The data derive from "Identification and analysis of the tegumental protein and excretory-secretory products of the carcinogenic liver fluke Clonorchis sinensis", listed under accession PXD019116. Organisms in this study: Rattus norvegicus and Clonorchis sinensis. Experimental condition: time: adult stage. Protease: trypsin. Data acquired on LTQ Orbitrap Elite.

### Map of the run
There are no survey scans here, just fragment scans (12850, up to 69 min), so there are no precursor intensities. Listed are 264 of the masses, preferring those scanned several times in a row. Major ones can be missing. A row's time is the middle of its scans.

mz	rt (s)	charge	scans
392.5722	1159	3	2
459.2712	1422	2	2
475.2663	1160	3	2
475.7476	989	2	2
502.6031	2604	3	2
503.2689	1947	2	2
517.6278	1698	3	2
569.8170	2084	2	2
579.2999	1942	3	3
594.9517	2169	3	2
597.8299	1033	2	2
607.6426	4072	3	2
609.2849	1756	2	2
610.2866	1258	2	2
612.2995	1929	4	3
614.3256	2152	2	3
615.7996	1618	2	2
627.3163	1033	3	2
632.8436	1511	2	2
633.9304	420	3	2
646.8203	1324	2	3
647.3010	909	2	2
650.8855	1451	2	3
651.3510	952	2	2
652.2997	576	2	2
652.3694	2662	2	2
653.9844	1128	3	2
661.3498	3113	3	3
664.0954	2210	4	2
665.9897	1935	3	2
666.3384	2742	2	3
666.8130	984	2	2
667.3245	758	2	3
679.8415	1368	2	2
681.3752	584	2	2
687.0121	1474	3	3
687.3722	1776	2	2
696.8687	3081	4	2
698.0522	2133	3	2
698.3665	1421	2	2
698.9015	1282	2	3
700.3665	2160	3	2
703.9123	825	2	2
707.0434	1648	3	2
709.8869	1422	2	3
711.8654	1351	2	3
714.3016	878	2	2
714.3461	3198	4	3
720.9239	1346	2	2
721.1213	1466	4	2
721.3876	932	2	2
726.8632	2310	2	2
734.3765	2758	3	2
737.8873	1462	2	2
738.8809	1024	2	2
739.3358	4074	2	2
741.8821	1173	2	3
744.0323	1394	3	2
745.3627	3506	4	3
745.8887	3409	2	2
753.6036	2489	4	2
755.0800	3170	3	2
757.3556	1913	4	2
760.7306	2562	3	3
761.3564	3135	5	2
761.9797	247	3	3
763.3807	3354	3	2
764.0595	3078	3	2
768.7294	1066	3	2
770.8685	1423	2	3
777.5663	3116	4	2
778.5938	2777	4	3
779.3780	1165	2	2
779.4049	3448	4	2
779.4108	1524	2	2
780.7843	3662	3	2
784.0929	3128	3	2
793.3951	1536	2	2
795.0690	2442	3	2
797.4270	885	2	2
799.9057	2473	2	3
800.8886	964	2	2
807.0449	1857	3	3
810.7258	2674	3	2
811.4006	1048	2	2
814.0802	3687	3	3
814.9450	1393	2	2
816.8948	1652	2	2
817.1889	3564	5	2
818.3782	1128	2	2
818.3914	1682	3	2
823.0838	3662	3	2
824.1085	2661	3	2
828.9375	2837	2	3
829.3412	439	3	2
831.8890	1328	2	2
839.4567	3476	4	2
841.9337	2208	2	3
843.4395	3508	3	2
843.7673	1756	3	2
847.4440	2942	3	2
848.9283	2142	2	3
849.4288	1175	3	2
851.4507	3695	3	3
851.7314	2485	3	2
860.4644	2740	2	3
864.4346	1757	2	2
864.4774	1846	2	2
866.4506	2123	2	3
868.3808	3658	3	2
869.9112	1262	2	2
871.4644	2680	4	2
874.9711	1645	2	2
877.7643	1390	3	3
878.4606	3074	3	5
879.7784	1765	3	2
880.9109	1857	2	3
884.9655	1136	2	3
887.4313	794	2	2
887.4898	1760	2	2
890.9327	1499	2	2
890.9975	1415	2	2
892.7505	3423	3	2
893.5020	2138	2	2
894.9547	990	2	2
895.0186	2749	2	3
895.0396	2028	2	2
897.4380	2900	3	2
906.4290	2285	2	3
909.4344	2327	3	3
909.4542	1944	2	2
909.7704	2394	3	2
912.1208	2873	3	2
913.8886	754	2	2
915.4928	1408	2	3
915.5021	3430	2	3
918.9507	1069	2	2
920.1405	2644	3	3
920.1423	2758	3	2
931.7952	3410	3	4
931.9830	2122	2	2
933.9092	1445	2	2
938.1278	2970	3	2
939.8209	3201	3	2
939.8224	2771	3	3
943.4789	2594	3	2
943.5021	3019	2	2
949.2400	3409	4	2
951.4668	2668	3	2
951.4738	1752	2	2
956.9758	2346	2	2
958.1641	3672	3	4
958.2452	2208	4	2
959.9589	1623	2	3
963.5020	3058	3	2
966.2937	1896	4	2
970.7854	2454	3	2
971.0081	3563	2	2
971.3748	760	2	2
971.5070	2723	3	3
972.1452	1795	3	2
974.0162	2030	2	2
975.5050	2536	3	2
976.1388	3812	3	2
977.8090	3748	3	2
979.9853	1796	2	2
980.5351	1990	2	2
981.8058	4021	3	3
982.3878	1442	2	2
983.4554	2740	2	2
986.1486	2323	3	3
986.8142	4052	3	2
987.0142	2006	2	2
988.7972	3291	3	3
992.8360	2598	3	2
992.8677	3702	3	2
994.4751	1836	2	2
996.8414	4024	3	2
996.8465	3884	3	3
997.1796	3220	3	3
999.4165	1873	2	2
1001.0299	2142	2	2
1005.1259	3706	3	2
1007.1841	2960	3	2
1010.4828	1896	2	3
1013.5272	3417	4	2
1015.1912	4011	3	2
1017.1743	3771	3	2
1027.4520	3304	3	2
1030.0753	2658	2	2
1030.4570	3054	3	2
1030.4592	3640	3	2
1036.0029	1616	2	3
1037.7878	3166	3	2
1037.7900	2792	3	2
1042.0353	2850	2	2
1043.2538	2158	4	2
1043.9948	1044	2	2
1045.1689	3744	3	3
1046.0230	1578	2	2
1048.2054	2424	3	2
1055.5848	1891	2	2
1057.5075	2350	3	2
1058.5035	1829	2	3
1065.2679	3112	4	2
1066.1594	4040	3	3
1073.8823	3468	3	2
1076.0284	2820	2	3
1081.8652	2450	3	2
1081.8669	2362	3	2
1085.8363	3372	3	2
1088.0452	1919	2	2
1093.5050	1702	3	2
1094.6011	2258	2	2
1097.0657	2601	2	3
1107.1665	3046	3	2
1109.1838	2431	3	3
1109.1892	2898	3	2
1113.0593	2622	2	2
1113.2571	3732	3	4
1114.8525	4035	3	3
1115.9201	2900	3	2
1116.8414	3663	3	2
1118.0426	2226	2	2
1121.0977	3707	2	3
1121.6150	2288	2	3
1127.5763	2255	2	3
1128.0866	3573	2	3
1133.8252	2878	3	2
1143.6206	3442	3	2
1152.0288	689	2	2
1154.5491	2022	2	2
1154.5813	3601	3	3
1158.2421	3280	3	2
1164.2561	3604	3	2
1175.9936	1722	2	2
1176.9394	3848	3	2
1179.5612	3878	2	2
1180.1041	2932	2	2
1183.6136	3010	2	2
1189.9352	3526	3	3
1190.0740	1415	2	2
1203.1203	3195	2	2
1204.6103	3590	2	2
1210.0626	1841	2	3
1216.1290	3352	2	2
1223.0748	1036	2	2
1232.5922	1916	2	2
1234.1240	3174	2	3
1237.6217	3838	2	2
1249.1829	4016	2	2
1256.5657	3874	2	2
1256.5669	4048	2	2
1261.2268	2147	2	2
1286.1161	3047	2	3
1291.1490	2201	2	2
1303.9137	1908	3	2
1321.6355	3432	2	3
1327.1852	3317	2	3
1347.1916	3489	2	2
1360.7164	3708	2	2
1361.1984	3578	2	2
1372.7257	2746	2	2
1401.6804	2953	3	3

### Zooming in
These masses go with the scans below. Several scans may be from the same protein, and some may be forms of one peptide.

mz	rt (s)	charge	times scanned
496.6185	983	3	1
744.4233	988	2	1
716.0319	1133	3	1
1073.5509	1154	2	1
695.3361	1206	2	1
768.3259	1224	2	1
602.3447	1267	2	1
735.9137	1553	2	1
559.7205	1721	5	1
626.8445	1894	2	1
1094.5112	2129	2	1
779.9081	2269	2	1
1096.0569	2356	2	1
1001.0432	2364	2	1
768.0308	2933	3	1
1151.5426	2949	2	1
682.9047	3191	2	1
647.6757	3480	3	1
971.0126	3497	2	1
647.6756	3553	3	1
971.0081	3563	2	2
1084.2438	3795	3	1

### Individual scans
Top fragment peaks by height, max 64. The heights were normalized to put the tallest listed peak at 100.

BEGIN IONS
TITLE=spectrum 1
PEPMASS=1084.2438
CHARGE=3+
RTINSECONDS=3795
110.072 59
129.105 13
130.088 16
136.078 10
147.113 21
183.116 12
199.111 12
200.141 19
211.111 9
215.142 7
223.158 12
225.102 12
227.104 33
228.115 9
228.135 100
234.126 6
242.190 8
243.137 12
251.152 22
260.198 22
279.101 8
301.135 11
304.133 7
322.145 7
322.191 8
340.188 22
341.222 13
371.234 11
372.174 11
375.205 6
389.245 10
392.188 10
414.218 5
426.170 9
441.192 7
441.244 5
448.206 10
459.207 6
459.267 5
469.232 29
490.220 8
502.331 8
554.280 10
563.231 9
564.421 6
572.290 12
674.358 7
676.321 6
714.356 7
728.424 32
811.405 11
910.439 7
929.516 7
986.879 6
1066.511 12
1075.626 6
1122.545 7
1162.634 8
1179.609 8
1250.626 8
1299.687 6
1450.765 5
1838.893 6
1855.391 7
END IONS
Peak labels: 147.113 is y1 +K, 260.198 is y2 +L, 389.245 is y3 +E, 502.331 is y4 +L, 728.424 is y6 +PE, 1162.634 is y10, 1299.687 is y11 +H, 228.135 is b2 +LN, 341.222 is b3 +I, 1066.511 is b8, 1250.626 is b10 +LA, 1450.765 is b12 +VT, 1838.893 is b16, 129.105 is y1-H2O, 130.088 is y1-NH3, 242.190 is y2-H2O, 371.234 is y3-H2O, 211.111 is b2-NH3, 200.141 is a2, 215.142 is EL-CO internal, 223.158 is HL-CO internal, 225.102 is HS internal, 227.104 is PE internal, 243.137 is EL internal, 251.152 is HL internal, 279.101 is YD internal, 322.191 is HLA internal, 340.188 is LPE internal, 414.218 is YHL internal, 426.170 is YDF internal, 469.232 is PELE internal, 563.231 is DFYH internal, 110.072 is imm(H), 136.078 is imm(Y)
Best hit: LNIYDFYHLAVTSSDVIHSFSLPELELK 0.90
From: cytochrome-c oxidase (B2KYE0)

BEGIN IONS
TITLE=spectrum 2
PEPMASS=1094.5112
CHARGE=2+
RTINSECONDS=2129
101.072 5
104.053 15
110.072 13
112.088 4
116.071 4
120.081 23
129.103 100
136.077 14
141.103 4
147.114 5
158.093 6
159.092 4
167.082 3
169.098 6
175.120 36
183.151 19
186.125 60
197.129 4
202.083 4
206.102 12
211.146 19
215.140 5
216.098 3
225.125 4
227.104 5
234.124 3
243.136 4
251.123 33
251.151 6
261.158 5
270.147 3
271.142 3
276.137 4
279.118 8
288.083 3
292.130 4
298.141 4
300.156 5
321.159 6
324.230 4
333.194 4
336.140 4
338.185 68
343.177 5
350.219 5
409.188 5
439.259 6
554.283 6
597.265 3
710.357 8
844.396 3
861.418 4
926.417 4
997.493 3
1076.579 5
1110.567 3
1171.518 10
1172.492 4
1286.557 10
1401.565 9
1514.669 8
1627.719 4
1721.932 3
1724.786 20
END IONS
Peak labels: 175.120 is y1 +R, 338.185 is y2 +Y, 597.265 is y5 +SGD, 710.357 is y6 +L, 926.417 is y8 +SE, 1171.518 is y10 +MN, 1286.557 is y11 +D, 1401.565 is y12 +D, 1514.669 is y13 +L, 1627.719 is y14 +L, 1724.786 is y15 +P, 279.118 is b2 +MF, 336.140 is b3 +G, 158.093 is y1-NH3, 321.159 is y2-NH3, 251.123 is a2, 183.151 is PL-CO internal, 186.125 is GK internal, 202.083 is NS internal, 211.146 is PL internal, 215.140 is EL-CO internal, 225.125 is EL-H2O internal, 243.136 is EL internal, 324.230 is PLL internal, 333.194 is FGK internal, 439.259 is PLLD internal, 554.283 is PLLDD internal, 104.053 is imm(M), 112.088 is imm(R-NH3), 120.081 is imm(F), 136.077 is imm(Y)
Best hit: MFGKPLLDDMNSELSGDYR 0.99
From: Annexin (CLF_101909, H2KPF9)

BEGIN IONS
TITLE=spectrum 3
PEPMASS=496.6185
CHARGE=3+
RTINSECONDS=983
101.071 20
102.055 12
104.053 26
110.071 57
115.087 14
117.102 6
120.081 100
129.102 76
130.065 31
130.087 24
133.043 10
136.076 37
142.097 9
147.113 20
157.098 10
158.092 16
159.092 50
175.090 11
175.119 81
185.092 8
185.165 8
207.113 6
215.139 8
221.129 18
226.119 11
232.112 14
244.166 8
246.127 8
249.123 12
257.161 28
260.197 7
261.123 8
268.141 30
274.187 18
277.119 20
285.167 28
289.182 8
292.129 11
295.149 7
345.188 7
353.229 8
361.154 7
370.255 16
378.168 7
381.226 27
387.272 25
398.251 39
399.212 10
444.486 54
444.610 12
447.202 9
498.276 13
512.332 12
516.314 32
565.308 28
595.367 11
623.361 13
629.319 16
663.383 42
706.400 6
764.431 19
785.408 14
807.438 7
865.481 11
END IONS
Peak labels: 175.119 is y1 +R, 274.187 is y2 +V, 387.272 is y3 +I, 516.314 is y4 +E, 663.383 is y5 +F, 764.431 is y6 +T, 865.481 is y7 +T, 285.167 is b2 +QR, 398.251 is b3 +L, 623.361 is b5 +PQ, 158.092 is y1-NH3, 257.161 is y2-NH3, 268.141 is b2-NH3, 381.226 is b3-NH3, 706.400 is b6-H2O, 101.071 is a1, 370.255 is a3, 595.367 is a5, 221.129 is TF-CO internal, 226.119 is PQ internal, 249.123 is TF internal, 277.119 is FE internal, 378.168 is TFE internal, 102.055 is imm(E), 120.081 is imm(F)
Best hit: QRLPQTTFEIVR 0.99
From: 14 kDa fatty acid-binding protein (CSKR_110663, A0A8T1MT29)

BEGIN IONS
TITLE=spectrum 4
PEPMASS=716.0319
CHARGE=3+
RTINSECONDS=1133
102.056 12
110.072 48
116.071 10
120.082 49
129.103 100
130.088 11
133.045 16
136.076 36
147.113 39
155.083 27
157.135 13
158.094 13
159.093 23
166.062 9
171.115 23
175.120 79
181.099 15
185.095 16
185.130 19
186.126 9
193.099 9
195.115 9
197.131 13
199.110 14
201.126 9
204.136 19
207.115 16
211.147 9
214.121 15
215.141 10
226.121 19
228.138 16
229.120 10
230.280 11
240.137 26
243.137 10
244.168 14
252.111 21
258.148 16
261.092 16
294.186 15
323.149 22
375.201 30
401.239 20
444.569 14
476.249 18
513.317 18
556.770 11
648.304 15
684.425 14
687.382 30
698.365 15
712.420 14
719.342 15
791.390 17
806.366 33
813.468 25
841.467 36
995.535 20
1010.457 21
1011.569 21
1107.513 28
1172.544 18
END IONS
Peak labels: 175.120 is y1 +R, 375.201 is y3 +AE, 648.304 is y6 +SAD, 719.342 is y7 +A, 806.366 is y8 +S, 1010.457 is y10 +GF, 1107.513 is y11 +P, 401.239 is b3 +MLR, 712.420 is b6 +PTI, 841.467 is b7 +E, 158.094 is y1-NH3, 684.425 is a6, 813.468 is a7, 102.056 is imm(E), 120.082 is imm(F)
Best hit: MLRPTIEPTPGFSASADAER 0.99
From: Annexin (CLF_101909, H2KPF9)

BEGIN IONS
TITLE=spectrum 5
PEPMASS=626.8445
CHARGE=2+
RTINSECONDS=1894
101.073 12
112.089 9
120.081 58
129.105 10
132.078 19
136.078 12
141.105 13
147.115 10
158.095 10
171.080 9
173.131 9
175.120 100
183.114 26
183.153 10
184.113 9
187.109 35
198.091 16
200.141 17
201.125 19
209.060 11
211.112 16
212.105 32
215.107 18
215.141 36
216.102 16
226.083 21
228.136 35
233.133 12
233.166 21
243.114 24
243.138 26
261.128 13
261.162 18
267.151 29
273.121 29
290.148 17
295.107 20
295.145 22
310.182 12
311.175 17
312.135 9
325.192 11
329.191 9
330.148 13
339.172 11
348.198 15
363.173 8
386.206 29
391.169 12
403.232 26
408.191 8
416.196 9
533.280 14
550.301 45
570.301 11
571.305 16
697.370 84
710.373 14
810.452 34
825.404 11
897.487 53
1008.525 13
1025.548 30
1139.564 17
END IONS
Peak labels: 175.120 is y1 +R, 290.148 is y2 +D, 403.232 is y3 +L, 550.301 is y4 +F, 697.370 is y5 +F, 810.452 is y6 +I, 897.487 is y7 +S, 1025.548 is y8 +Q, 570.301 is y9^2 +N, 228.136 is b2 +IN, 158.095 is y1-NH3, 273.121 is y2-NH3, 386.206 is y3-NH3, 533.280 is y4-NH3, 1008.525 is y8-NH3, 211.112 is b2-NH3, 200.141 is a2, 173.131 is SI-CO internal, 183.114 is SI-H2O internal, 201.125 is SI internal, 233.166 is IF-CO internal, 261.162 is IF internal, 267.151 is FF-CO internal, 295.145 is FF internal, 101.073 is imm(Q), 112.089 is imm(R-NH3), 120.081 is imm(F)
Best hit: INQSIFFLDR 0.99
From: cytochrome-c oxidase (B2KYE0)

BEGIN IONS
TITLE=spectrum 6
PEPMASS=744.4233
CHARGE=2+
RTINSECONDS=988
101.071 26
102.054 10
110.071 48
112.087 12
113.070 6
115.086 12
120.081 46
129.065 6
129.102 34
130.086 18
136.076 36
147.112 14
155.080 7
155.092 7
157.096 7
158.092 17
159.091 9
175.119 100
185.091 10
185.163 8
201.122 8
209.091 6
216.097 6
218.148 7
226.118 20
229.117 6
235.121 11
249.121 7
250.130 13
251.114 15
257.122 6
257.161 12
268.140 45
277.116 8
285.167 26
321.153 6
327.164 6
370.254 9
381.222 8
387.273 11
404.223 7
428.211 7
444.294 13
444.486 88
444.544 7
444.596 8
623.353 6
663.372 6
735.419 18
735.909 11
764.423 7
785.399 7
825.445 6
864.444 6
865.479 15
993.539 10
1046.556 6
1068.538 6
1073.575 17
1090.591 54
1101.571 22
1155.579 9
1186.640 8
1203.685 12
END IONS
Same neutral mass as scan 3, in a different charge state and at about the same time. Shared peaks include that scan's b2, b5, y1, y3, y5, y6 and y7.
Peak labels: 175.119 is y1 +R, 387.273 is y3 +IV, 663.372 is y5 +FE, 764.423 is y6 +T, 865.479 is y7 +T, 993.539 is y8 +Q, 1090.591 is y9 +P, 1203.685 is y10 +L, 285.167 is b2 +QR, 623.353 is b5 +LPQ, 825.445 is b7 +TT, 1101.571 is b9 +FE, 158.092 is y1-NH3, 257.161 is y2-NH3, 1073.575 is y9-NH3, 1186.640 is y10-NH3, 268.140 is b2-NH3, 381.222 is b3-NH3, 404.223 is b7-H2O^2, 101.071 is a1, 370.254 is a3, 735.419 is p-H2O^2, 735.909 is p-NH3^2, 226.118 is PQ internal, 327.164 is PQT internal, 428.211 is PQTT internal, 102.054 is imm(E), 112.087 is imm(R-NH3), 120.081 is imm(F)
Best hit: QRLPQTTFEIVR 0.99
From: 14 kDa fatty acid-binding protein (CSKR_110663, A0A8T1MT29)

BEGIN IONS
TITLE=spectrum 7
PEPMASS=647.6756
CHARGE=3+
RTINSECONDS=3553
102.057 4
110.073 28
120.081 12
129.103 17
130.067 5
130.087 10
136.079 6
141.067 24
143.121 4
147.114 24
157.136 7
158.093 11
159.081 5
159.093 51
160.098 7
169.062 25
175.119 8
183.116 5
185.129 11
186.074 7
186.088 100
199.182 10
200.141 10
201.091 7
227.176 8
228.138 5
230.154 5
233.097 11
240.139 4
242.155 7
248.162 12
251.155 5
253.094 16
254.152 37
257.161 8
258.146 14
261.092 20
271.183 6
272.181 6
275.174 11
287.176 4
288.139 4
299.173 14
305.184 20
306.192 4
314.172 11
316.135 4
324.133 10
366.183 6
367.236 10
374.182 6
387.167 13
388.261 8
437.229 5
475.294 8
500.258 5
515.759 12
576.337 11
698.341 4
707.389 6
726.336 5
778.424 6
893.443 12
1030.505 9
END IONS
Peak labels: 147.114 is y1 +K, 248.162 is y2 +T, 305.184 is y3 +G, 475.294 is y5 +GL, 576.337 is y6 +T, 707.389 is y7 +M, 778.424 is y8 +A, 893.443 is y9 +D, 1030.505 is y10 +H, 515.759 is y10^2, 186.088 is b2 +AN, 299.173 is b3 +L, 129.103 is y1-H2O, 130.087 is y1-NH3, 230.154 is y2-H2O, 287.176 is y3-H2O, 169.062 is b2-NH3, 158.093 is a2, 271.183 is a3, 157.136 is LA-CO internal, 185.129 is LA internal, 199.182 is LL-CO internal, 227.176 is LL internal, 233.097 is MT internal, 253.094 is HD internal, 314.172 is LAE internal, 324.133 is HDA internal, 387.167 is AEW internal, 437.229 is WLH internal, 102.057 is imm(E), 110.073 is imm(H), 159.093 is imm(W), 160.098 is imm(W) 13C
Best hit: ANLLAEWLHDAMTGLGTK 0.99
From: Annexin (CLF_101909, H2KPF9)

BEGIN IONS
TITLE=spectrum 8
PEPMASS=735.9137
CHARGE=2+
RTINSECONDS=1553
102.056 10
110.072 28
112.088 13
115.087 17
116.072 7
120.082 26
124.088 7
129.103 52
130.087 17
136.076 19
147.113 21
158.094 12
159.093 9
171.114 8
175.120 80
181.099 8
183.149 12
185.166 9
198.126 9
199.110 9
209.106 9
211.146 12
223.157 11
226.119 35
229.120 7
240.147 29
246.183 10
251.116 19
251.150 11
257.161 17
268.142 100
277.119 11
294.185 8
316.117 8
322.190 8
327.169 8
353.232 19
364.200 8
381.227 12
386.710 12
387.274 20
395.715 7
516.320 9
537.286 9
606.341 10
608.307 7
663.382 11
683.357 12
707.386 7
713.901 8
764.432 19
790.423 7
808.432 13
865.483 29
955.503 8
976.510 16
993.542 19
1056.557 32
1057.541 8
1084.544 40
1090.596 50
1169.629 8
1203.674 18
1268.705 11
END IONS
Against scan 6, the neutral mass is about 17.02 Da lighter. Recurring here: scan 6's y1, y3, y5, y6, y7, y8, y9 and y10. Moved by the same mass: scan 6's b2 to 268.142, b5 to 606.341, b7 to 808.432, b9 to 1084.544.
Peak labels: 175.120 is y1 +R, 387.274 is y3 +IV, 516.320 is y4 +E, 663.382 is y5 +F, 764.432 is y6 +T, 865.483 is y7 +T, 993.542 is y8 +Q, 1090.596 is y9 +P, 1203.674 is y10 +L, 268.142 is b2 +(pyro)-QR, 381.227 is b3 +L, 606.341 is b5 +PQ, 707.386 is b6 +T, 808.432 is b7 +T, 955.503 is b8 +F, 1084.544 is b9 +E, 158.094 is y1-NH3, 257.161 is y2-NH3, 976.510 is y8-NH3, 537.286 is y9-NH3^2, 251.116 is b2-NH3, 364.200 is b3-NH3, 790.423 is b7-H2O, 395.715 is b7-H2O^2, 240.147 is a2, 353.232 is a3, 1056.557 is a9, 183.149 is LP-CO internal, 198.126 is PQ-CO internal, 211.146 is LP internal, 226.119 is PQ internal, 277.119 is FE internal, 327.169 is PQT internal, 102.056 is imm(E), 112.088 is imm(R-NH3), 120.082 is imm(F)
Best hit: (pyro)-QRLPQTTFEIVR 0.99
From: 14 kDa fatty acid-binding protein (CSKR_110663, A0A8T1MT29)

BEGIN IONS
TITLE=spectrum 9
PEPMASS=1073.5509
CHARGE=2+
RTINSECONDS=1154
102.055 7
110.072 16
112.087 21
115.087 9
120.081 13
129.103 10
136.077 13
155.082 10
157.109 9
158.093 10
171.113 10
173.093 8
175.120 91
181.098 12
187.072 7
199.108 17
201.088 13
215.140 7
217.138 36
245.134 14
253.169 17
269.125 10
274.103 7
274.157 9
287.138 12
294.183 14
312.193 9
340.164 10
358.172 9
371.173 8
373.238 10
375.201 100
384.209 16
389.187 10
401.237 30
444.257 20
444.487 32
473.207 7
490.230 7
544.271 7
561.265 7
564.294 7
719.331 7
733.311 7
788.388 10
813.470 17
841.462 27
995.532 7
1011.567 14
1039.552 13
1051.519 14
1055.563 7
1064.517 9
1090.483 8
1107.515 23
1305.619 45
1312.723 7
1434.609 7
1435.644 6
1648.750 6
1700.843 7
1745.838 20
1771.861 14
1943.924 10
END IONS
The same neutral mass as scan 4, in a different charge state and at about the same time. The peaks in common include scan 4's b3, b7, y1, y3, y7 and y11.
Peak labels: 175.120 is y1 +R, 375.201 is y3 +AE, 490.230 is y4 +D, 561.265 is y5 +A, 719.331 is y7 +AS, 1107.515 is y11, 1305.619 is y13 +PT, 1745.838 is y17, 245.134 is b2 +ML, 401.237 is b3 +R, 841.462 is b7, 1039.552 is b9 +PT, 1771.861 is b17, 157.109 is y1-H2O, 158.093 is y1-NH3, 287.138 is y2-NH3, 358.172 is y3-NH3, 473.207 is y4-NH3, 1090.483 is y11-NH3, 384.209 is b3-NH3, 217.138 is a2, 373.238 is a3, 813.470 is a7, 1011.567 is a9, 1064.517 is p-H2O^2, 155.082 is PG internal, 171.113 is PT-CO internal, 173.093 is AE-CO internal, 181.098 is PT-H2O internal, 187.072 is AD internal, 199.108 is PT internal, 201.088 is AE internal, 215.140 is TI internal, 274.103 is SAD internal, 294.183 is PTI-H2O internal, 312.193 is PTI internal, 102.055 is imm(E), 112.087 is imm(R-NH3), 120.081 is imm(F)
Best hit: MLRPTIEPTPGFSASADAER 0.99
From: Annexin (CLF_101909, H2KPF9)

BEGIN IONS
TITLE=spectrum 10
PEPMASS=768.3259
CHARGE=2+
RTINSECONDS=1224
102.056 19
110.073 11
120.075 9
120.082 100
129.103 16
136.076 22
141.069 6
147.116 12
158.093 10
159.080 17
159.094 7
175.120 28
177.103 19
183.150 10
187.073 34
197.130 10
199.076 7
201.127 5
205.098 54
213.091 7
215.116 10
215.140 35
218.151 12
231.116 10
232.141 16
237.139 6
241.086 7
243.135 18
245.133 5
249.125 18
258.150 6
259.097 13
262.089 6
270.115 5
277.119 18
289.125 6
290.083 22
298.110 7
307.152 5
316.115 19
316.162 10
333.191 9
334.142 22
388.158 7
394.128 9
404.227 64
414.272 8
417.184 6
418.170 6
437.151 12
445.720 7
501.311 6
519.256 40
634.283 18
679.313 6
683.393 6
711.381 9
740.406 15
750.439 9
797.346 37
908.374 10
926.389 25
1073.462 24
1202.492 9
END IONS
Peak labels: 175.120 is y1 +R, 232.141 is y2 +G, 333.191 is y3 +T, 404.227 is y4 +A, 519.256 is y5 +D, 634.283 is y6 +D, 797.346 is y7 +Y, 926.389 is y8 +E, 1073.462 is y9 +F, 1202.492 is y10 +E, 205.098 is b2 +FG, 334.142 is b3 +E, 158.093 is y1-NH3, 215.116 is y2-NH3, 316.162 is y3-NH3, 908.374 is y8-H2O, 177.103 is a2, 187.073 is GE internal, 249.125 is EF-CO internal, 277.119 is EF internal, 316.115 is GEE internal, 394.128 is YDD internal, 102.056 is imm(E), 120.082 is imm(F), 136.076 is imm(Y)
Best hit: FGEEFEYDDATGR 0.99
From: 14 kDa fatty acid-binding protein (CSKR_110663, A0A8T1MT29)

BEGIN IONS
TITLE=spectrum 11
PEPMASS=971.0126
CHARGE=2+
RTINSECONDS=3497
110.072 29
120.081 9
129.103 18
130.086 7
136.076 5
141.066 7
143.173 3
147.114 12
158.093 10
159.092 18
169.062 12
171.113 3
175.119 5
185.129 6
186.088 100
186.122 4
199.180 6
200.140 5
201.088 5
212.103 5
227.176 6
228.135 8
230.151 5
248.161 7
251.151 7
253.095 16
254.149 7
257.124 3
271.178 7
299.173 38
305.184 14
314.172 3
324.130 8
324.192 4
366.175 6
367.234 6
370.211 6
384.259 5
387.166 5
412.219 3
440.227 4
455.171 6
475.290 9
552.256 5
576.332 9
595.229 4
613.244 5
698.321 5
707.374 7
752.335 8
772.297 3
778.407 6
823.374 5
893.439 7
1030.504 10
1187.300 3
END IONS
Same neutral mass as scan 7, in a different charge state. Recurring here: scan 7's b3, y1, y2, y3, y5, y7, y9 and y10.
Peak labels: 147.114 is y1 +K, 248.161 is y2 +T, 305.184 is y3 +G, 475.290 is y5 +GL, 707.374 is y7 +MT, 893.439 is y9 +DA, 1030.504 is y10 +H, 186.088 is b2 +AN, 299.173 is b3 +L, 129.103 is y1-H2O, 130.086 is y1-NH3, 230.151 is y2-H2O, 169.062 is b2-NH3, 158.093 is a2, 271.178 is a3, 171.113 is GL internal, 185.129 is LA internal, 199.180 is LL-CO internal, 200.140 is NL-CO internal, 201.088 is AE internal, 227.176 is LL internal, 228.135 is NL internal, 251.151 is LH internal, 253.095 is HD internal, 314.172 is LAE internal, 324.130 is HDA internal, 387.166 is AEW internal, 455.171 is HDAM internal, 552.256 is WLHD internal, 110.072 is imm(H), 159.092 is imm(W)
Best hit: ANLLAEWLHDAMTGLGTK 0.99
From: Annexin (CLF_101909, H2KPF9)

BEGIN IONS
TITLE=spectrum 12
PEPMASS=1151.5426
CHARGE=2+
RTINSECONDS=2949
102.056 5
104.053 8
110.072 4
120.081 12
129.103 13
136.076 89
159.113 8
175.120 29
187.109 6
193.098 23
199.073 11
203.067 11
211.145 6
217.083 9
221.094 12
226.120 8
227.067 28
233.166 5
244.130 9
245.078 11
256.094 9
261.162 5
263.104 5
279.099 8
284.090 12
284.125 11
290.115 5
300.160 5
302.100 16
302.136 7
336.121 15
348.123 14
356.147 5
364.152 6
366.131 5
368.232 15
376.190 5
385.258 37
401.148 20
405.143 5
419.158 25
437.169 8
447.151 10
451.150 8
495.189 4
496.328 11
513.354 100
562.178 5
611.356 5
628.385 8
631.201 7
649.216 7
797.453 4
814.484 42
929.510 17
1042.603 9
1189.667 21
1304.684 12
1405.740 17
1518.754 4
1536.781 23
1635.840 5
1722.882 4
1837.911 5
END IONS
Peak labels: 175.120 is y1 +R, 385.258 is y3 +PL, 513.354 is y4 +K, 628.385 is y5 +D, 814.484 is y7 +SV, 929.510 is y8 +D, 1042.603 is y9 +I, 1189.667 is y10 +F, 1304.684 is y11 +D, 1405.740 is y12 +T, 1536.781 is y13 +M, 1635.840 is y14 +V, 1722.882 is y15 +S, 1837.911 is y16 +D, 245.078 is b2 +ED, 302.100 is b3 +G, 368.232 is y3-NH3, 496.328 is y4-NH3, 611.356 is y5-NH3, 797.453 is y7-NH3, 227.067 is b2-H2O, 284.090 is b3-H2O, 447.151 is b4-H2O, 562.178 is b5-H2O, 649.216 is b6-H2O, 102.056 is a1, 217.083 is a2, 159.113 is SV-CO internal, 187.109 is SV internal, 193.098 is GY-CO internal, 203.067 is DS internal, 211.145 is PL internal, 221.094 is GY internal, 233.166 is FI-CO internal, 244.130 is DK internal, 261.162 is FI internal, 263.104 is DF internal, 279.099 is YD internal, 284.125 is DSV-H2O internal, 302.136 is DSV internal, 336.121 is DGY internal, 348.123 is MTD internal, 364.152 is TDF internal, 366.131 is YDS internal, 376.190 is DFI internal, 451.150 is DGYD internal, 104.053 is imm(M), 120.081 is imm(F), 136.076 is imm(Y)
Best hit: EDGYDSVMTDFIDSVDKPLR 0.99
From: cytochrome-c oxidase (B2KYE0)

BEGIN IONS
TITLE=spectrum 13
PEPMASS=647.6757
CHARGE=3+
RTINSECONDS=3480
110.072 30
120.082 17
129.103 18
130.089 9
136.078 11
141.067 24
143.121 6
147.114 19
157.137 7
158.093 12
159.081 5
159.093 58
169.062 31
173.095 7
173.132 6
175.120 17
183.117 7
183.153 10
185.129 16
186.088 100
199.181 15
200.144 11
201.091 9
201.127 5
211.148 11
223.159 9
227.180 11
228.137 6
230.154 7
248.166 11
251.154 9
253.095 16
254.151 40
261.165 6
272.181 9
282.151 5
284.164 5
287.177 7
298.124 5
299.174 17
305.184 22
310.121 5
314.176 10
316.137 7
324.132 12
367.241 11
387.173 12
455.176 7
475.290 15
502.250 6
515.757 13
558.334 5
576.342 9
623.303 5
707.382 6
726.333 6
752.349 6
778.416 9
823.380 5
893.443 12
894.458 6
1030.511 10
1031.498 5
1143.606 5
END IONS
The same precursor as scan 7. Recurring here: scan 7's y3, y5, y6, y7, y8, y9, y10 and y10^2.
Peak labels: 147.114 is y1 +K, 248.166 is y2 +T, 305.184 is y3 +G, 475.290 is y5 +GL, 576.342 is y6 +T, 707.382 is y7 +M, 778.416 is y8 +A, 893.443 is y9 +D, 1030.511 is y10 +H, 515.757 is y10^2, 186.088 is b2 +AN, 299.174 is b3 +L, 129.103 is y1-H2O, 130.089 is y1-NH3, 230.154 is y2-H2O, 287.177 is y3-H2O, 201.127 is y4-NH3^2, 558.334 is y6-H2O, 169.062 is b2-NH3, 158.093 is a2, 185.129 is LA internal, 223.159 is LH-CO internal, 228.137 is NL internal, 251.154 is LH internal, 253.095 is HD internal, 314.176 is LAE internal, 324.132 is HDA internal, 455.176 is HDAM internal, 110.072 is imm(H), 159.093 is imm(W)
Best hit: ANLLAEWLHDAMTGLGTK 0.99
From: Annexin (CLF_101909, H2KPF9)

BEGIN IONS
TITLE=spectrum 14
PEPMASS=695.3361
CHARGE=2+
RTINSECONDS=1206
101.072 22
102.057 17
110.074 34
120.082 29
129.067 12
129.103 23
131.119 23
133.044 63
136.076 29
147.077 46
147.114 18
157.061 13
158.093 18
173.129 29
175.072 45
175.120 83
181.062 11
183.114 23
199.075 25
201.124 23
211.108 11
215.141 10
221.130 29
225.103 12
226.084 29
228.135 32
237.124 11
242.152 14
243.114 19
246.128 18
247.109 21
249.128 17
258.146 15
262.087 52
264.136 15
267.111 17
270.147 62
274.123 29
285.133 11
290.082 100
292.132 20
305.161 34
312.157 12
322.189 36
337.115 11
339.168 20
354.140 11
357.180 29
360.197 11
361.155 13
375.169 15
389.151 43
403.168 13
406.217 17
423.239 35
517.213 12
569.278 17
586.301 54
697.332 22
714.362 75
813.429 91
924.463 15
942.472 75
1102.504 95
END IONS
Peak labels: 175.120 is y1 +R, 322.189 is y2 +F, 423.239 is y3 +T, 586.301 is y4 +Y, 714.362 is y5 +Q, 813.429 is y6 +V, 942.472 is y7 +E, 1102.504 is y8 +C(cam), 175.072 is b2 +SS, 158.093 is y1-NH3, 305.161 is y2-NH3, 569.278 is y4-NH3, 697.332 is y5-NH3, 924.463 is y7-H2O, 157.061 is b2-H2O, 270.147 is b3-H2O, 147.077 is a2, 173.129 is SL-CO internal, 183.114 is SL-H2O internal, 201.124 is SL internal, 228.135 is VQ internal, 246.128 is LC(cam)-CO internal, 262.087 is C(cam)E-CO internal, 264.136 is QY-CO internal, 274.123 is LC(cam) internal, 290.082 is C(cam)E internal, 292.132 is QY internal, 339.168 is EVQ-H2O internal, 357.180 is EVQ internal, 361.155 is SLC(cam) internal, 389.151 is C(cam)EV internal, 403.168 is LC(cam)E internal, 517.213 is C(cam)EVQ internal, 101.072 is imm(Q), 102.057 is imm(E), 120.082 is imm(F), 133.044 is imm(C(cam)), 136.076 is imm(Y)
Best hit: SSLC(cam)EVQYTFR 0.99
From: 14 kDa fatty acid-binding protein (CSKR_110663, A0A8T1MT29)

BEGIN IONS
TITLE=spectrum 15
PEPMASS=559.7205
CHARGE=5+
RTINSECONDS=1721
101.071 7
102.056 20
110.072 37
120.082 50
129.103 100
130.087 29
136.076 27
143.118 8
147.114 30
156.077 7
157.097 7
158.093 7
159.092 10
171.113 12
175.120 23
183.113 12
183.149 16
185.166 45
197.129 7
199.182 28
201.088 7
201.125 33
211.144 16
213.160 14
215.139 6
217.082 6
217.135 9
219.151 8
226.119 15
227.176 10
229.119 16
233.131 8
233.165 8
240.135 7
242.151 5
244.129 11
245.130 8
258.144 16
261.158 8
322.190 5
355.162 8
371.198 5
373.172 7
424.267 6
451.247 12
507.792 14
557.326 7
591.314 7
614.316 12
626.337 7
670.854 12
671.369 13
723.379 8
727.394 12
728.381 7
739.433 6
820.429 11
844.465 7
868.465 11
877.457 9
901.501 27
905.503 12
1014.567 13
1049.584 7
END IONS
Peak labels: 147.114 is y1 +K, 591.314 is y5, 844.465 is y7 +PR, 901.501 is y8 +G, 451.247 is y8^2, 1014.567 is y9 +L, 507.792 is y9^2, 557.326 is y10^2 +V, 671.369 is y12^2 +VE, 227.176 is b2 +LL, 727.394 is b6, 670.854 is b11^2, 129.103 is y1-H2O, 130.087 is y1-NH3, 258.144 is y2-H2O, 905.503 is y16-NH3^2, 199.182 is a2, 355.162 is DKE-H2O internal, 373.172 is DKE internal, 424.267 is LGPR internal, 101.071 is imm(Q), 102.056 is imm(E), 120.082 is imm(F)
Best hit: LLDKEQLQKEDLVEVLGPRPFAEK 0.90
From: AFG3 family protein (CLF_105908, H2KRB4)

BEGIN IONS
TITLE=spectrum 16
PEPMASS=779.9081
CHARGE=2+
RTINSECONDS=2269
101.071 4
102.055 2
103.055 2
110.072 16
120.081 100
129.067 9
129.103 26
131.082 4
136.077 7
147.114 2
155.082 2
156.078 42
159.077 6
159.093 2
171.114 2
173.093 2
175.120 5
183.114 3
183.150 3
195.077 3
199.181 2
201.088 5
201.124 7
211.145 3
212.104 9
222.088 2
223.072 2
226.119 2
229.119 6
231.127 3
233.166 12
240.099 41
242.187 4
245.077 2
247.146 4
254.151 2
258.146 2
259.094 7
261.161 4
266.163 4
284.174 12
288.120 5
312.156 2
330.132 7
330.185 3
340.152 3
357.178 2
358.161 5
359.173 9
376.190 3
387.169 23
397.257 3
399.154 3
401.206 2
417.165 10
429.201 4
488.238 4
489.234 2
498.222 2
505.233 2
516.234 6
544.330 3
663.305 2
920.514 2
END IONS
Peak labels: no ion series assigned
Best hit: none found

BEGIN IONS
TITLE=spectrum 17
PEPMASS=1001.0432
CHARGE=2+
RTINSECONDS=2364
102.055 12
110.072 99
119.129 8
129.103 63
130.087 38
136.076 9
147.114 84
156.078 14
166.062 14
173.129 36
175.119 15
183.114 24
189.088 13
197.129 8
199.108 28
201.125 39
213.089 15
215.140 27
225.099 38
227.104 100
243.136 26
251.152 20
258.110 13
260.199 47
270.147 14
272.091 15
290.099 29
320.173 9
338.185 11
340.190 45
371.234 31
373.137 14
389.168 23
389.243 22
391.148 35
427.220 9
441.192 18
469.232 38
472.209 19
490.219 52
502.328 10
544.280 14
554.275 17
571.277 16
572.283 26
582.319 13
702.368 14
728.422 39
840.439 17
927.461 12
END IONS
Against scan 1, the neutral mass is about 1249.64 Da lighter. Recurring here: scan 1's y1, y2, y3, y4 and y6. Moved by the same mass: scan 1's b12 to 201.125 (b2 here).
Peak labels: 147.114 is y1 +K, 260.199 is y2 +L, 389.243 is y3 +E, 502.328 is y4 +L, 728.422 is y6 +PE, 201.125 is b2 +VT, 490.219 is b5 +SSD, 702.368 is b7 +VI, 129.103 is y1-H2O, 130.087 is y1-NH3, 371.234 is y3-H2O, 183.114 is b2-H2O, 270.147 is b3-H2O, 472.209 is b5-H2O, 571.277 is b6-H2O, 173.129 is a2, 189.088 is TS internal, 199.108 is PE-CO internal, 215.140 is EL-CO internal, 225.099 is HS internal, 227.104 is PE internal, 243.136 is EL internal, 251.152 is IH internal, 272.091 is SSD-H2O internal, 290.099 is SSD internal, 320.173 is IHS-H2O internal, 338.185 is IHS internal, 340.190 is LPE internal, 389.168 is SSDV internal, 391.148 is TSSD internal, 427.220 is SLPE internal, 469.232 is PELE internal, 582.319 is PELEL internal, 102.055 is imm(E), 110.072 is imm(H)
Best hit: VTSSDVIHSFSLPELELK 0.90
From: cytochrome-c oxidase (B2KYE0)

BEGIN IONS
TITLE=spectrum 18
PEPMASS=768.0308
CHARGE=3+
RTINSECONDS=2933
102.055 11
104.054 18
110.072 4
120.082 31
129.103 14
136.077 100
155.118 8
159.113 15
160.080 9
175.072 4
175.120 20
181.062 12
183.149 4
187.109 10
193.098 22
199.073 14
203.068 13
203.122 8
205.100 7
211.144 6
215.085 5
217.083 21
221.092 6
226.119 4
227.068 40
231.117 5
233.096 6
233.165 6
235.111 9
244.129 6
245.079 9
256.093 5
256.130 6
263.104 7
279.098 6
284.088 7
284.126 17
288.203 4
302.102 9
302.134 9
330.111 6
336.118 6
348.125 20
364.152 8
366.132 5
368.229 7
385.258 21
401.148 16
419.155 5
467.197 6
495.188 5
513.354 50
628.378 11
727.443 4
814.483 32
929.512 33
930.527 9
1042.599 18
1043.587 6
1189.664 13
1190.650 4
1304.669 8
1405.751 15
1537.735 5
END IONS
The same neutral mass as scan 12, at another charge and at about the same time. Recurring here: scan 12's y3, y4, y5, y7, y8, y9, y10 and y12.
Peak labels: 175.120 is y1 +R, 288.203 is y2 +L, 385.258 is y3 +P, 513.354 is y4 +K, 628.378 is y5 +D, 727.443 is y6 +V, 814.483 is y7 +S, 929.512 is y8 +D, 1042.599 is y9 +I, 1189.664 is y10 +F, 1405.751 is y12 +TD, 245.079 is b2 +ED, 302.102 is b3 +G, 368.229 is y3-NH3, 227.068 is b2-H2O, 284.088 is b3-H2O, 102.055 is a1, 217.083 is a2, 159.113 is SV-CO internal, 175.072 is DS-CO internal, 183.149 is PL-CO internal, 187.109 is SV internal, 193.098 is GY-CO internal, 203.068 is DS internal, 203.122 is VM-CO internal, 205.100 is MT-CO internal, 211.144 is PL internal, 215.085 is MT-H2O internal, 221.092 is GY internal, 231.117 is VM internal, 233.096 is MT internal, 235.111 is DF-CO internal, 244.129 is DK internal, 263.104 is DF internal, 279.098 is YD internal, 284.126 is DSV-H2O internal, 302.134 is DSV internal, 330.111 is MTD-H2O internal, 348.125 is MTD internal, 364.152 is TDF internal, 366.132 is YDS internal, 104.054 is imm(M), 120.082 is imm(F), 136.077 is imm(Y)
Best hit: EDGYDSVMTDFIDSVDKPLR 0.99
From: cytochrome-c oxidase (B2KYE0)

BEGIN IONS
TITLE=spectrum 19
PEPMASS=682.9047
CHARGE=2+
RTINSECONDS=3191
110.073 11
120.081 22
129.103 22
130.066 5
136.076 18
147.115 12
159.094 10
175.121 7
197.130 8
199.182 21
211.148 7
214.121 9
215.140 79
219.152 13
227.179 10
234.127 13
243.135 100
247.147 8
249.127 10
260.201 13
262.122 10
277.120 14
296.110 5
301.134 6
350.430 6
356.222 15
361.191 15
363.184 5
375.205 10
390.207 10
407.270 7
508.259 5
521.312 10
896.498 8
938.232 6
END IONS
Peak labels: 147.115 is y1 +K, 260.201 is y2 +L, 407.270 is y3 +F, 521.312 is y4 +N, 896.498 is y7 +EFV, 243.135 is b2 +LE, 356.222 is b3 +I, 129.103 is y1-H2O, 215.140 is a2, 199.182 is II-CO internal, 214.121 is VN internal, 219.152 is FV-CO internal, 227.179 is II internal, 234.127 is NF-CO internal, 247.147 is FV internal, 249.127 is EF-CO internal, 262.122 is NF internal, 277.120 is EF internal, 361.191 is FVN internal, 375.205 is NFL internal, 390.207 is IEF internal, 508.259 is FVNF internal, 120.081 is imm(F)
Best hit: LEIIEFVNFLK 0.99
From: AFG3 family protein (CLF_105908, H2KRB4)

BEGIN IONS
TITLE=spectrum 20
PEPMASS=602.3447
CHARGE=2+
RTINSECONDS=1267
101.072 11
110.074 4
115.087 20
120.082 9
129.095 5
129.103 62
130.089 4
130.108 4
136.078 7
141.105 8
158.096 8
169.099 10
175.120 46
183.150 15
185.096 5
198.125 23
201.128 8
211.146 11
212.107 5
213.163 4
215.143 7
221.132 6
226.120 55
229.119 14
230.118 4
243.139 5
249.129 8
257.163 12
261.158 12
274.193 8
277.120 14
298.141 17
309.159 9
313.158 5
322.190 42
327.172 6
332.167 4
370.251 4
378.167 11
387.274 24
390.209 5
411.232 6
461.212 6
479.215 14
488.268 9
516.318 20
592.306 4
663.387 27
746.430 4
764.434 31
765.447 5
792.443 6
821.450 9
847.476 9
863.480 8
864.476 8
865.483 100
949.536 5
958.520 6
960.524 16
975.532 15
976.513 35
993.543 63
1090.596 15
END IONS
Against scan 6, the neutral mass is about 284.16 Da lighter. Shared peaks include scan 6's y1, y3, y5, y6, y7, y8 and y9.
Peak labels: 175.120 is y1 +R, 274.193 is y2 +V, 387.274 is y3 +I, 516.318 is y4 +E, 663.387 is y5 +F, 764.434 is y6 +T, 865.483 is y7 +T, 993.543 is y8 +Q, 1090.596 is y9 +P, 211.146 is b2 +LP, 158.096 is y1-NH3, 257.163 is y2-NH3, 370.251 is y3-NH3, 746.430 is y6-H2O, 847.476 is y7-H2O, 975.532 is y8-H2O, 976.513 is y8-NH3, 488.268 is y8-H2O^2, 183.150 is a2, 198.125 is PQ-CO internal, 213.163 is IV internal, 226.120 is PQ internal, 277.120 is FE internal, 378.167 is TFE internal, 479.215 is TTFE internal, 101.072 is imm(Q), 120.082 is imm(F)
Best hit: LPQTTFEIVR 0.99
From: 14 kDa fatty acid-binding protein (CSKR_110663, A0A8T1MT29)

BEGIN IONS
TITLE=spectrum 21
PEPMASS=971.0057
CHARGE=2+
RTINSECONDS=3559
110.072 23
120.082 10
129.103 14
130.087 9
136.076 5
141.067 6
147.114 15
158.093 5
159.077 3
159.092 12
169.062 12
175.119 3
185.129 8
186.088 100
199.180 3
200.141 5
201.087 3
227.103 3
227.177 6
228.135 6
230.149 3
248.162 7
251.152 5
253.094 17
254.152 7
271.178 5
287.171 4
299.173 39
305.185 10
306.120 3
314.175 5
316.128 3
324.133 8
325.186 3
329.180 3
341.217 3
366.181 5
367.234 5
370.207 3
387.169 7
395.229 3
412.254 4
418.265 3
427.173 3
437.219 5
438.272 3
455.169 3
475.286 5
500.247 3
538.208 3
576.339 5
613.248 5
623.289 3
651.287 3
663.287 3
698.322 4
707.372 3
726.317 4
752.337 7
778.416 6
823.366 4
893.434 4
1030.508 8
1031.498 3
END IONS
The same neutral mass as scan 7, in a different charge state and at about the same time. Recurring here: scan 7's y1, y2, y3, y5, y6, y8, y9 and y10.
Peak labels: 147.114 is y1 +K, 248.162 is y2 +T, 305.185 is y3 +G, 418.265 is y4 +L, 475.286 is y5 +G, 576.339 is y6 +T, 707.372 is y7 +M, 778.416 is y8 +A, 893.434 is y9 +D, 1030.508 is y10 +H, 186.088 is b2 +AN, 299.173 is b3 +L, 412.254 is b4 +L, 129.103 is y1-H2O, 130.087 is y1-NH3, 230.149 is y2-H2O, 287.171 is y3-H2O, 169.062 is b2-NH3, 395.229 is b4-NH3, 158.093 is a2, 271.178 is a3, 141.067 is TG-H2O internal, 159.077 is TG internal, 185.129 is LA internal, 199.180 is LL-CO internal, 200.141 is NL-CO internal, 201.087 is AE internal, 227.177 is LL internal, 228.135 is NL internal, 251.152 is LH internal, 253.094 is HD internal, 314.175 is LAE internal, 324.133 is HDA internal, 366.181 is LHD internal, 387.169 is AEW internal, 437.219 is LHDA internal, 110.072 is imm(H), 159.092 is imm(W)
Best hit: ANLLAEWLHDAMTGLGTK 0.99
From: Annexin (CLF_101909, H2KPF9)

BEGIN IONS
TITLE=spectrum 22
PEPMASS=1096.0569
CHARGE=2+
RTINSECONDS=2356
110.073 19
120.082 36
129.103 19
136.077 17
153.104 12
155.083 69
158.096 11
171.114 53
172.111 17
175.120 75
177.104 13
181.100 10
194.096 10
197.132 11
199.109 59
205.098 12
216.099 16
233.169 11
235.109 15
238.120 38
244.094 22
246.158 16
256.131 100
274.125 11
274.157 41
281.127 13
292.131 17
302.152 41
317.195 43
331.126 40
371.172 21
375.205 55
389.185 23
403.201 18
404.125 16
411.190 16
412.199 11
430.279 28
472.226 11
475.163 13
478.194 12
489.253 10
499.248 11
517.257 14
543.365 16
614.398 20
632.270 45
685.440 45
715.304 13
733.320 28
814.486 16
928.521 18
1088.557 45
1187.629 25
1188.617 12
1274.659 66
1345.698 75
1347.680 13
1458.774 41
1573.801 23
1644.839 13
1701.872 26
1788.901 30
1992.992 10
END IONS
Peak labels: 175.120 is y1 +R, 246.158 is y2 +A, 317.195 is y3 +A, 430.279 is y4 +I, 543.365 is y5 +L, 614.398 is y6 +A, 685.440 is y7 +A, 814.486 is y8 +E, 928.521 is y9 +N, 1088.557 is y10 +C(cam), 1187.629 is y11 +V, 1274.659 is y12 +S, 1345.698 is y13 +A, 1458.774 is y14 +I, 1573.801 is y15 +D, 1644.839 is y16 +A, 1701.872 is y17 +G, 1788.901 is y18 +S, 1992.992 is y20 +GF, 199.109 is b2 +TP, 256.131 is b3 +G, 403.201 is b4 +F, 733.320 is b8, 158.096 is y1-NH3, 181.100 is b2-H2O, 238.120 is b3-H2O, 472.226 is b5-H2O, 715.304 is b8-H2O, 171.114 is a2, 375.205 is a4, 155.083 is PG internal, 177.104 is GF-CO internal, 205.098 is GF internal, 216.099 is SGA internal, 235.109 is FS internal, 244.094 is NE internal, 292.131 is GFS internal, 302.152 is PGF internal, 331.126 is SGAD internal, 389.185 is PGFS internal, 404.125 is C(cam)NE internal, 475.163 is C(cam)NEA internal, 120.082 is imm(F)
Best hit: TPGFSGADIASVC(cam)NEAALIAAR 0.99
From: AFG3 family protein (CLF_105908, H2KRB4)

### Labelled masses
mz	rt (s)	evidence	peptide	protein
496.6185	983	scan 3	QRLPQTTFEIVR	14 kDa fatty acid-binding protein (A0A8T1MT29)
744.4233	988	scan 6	QRLPQTTFEIVR	14 kDa fatty acid-binding protein (A0A8T1MT29)
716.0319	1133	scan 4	MLRPTIEPTPGFSASADAER	Annexin (H2KPF9)
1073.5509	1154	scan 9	MLRPTIEPTPGFSASADAER	Annexin (H2KPF9)
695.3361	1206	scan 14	SSLC(cam)EVQYTFR	14 kDa fatty acid-binding protein (A0A8T1MT29)
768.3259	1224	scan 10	FGEEFEYDDATGR	14 kDa fatty acid-binding protein (A0A8T1MT29)
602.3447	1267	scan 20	LPQTTFEIVR	14 kDa fatty acid-binding protein (A0A8T1MT29)
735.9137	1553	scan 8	(pyro)-QRLPQTTFEIVR	14 kDa fatty acid-binding protein (A0A8T1MT29)
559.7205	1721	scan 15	LLDKEQLQKEDLVEVLGPRPFAEK	AFG3 family protein (H2KRB4)
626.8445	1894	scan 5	INQSIFFLDR	cytochrome-c oxidase (B2KYE0)
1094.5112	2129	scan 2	MFGKPLLDDMNSELSGDYR	Annexin (H2KPF9)
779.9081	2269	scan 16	unknown	-
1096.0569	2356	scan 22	TPGFSGADIASVC(cam)NEAALIAAR	AFG3 family protein (H2KRB4)
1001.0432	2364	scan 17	VTSSDVIHSFSLPELELK	cytochrome-c oxidase (B2KYE0)
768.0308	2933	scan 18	EDGYDSVMTDFIDSVDKPLR	cytochrome-c oxidase (B2KYE0)
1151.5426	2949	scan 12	EDGYDSVMTDFIDSVDKPLR	cytochrome-c oxidase (B2KYE0)
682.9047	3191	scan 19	LEIIEFVNFLK	AFG3 family protein (H2KRB4)
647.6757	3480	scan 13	ANLLAEWLHDAMTGLGTK	Annexin (H2KPF9)
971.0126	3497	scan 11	ANLLAEWLHDAMTGLGTK	Annexin (H2KPF9)
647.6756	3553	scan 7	ANLLAEWLHDAMTGLGTK	Annexin (H2KPF9)
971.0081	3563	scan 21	ANLLAEWLHDAMTGLGTK	Annexin (H2KPF9)
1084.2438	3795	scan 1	LNIYDFYHLAVTSSDVIHSFSLPELELK	cytochrome-c oxidase (B2KYE0)

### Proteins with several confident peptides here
- Scans 1, 5, 12, 17 and 18: 4 peptides of cytochrome-c oxidase (B2KYE0). These scans cover residues 104-151 and 159-168 of its 213 residues.
- Scans 2, 4, 7, 9, 11, 13 and 21: 3 peptides of Annexin (CLF_101909, H2KPF9). These scans cover residues 123-142, 357-375 and 389-406 of its 460 residues.
- Scans 3, 6, 8, 10, 14 and 20: 4 peptides of 14 kDa fatty acid-binding protein (CSKR_110663, A0A8T1MT29). These scans cover residues 56-79 and 97-108 of its 137 residues.
- Scans 15, 19 and 22: 3 peptides of AFG3 family protein (CLF_105908, H2KRB4). These scans cover residues 392-402, 584-605 and 801-824 of its 867 residues.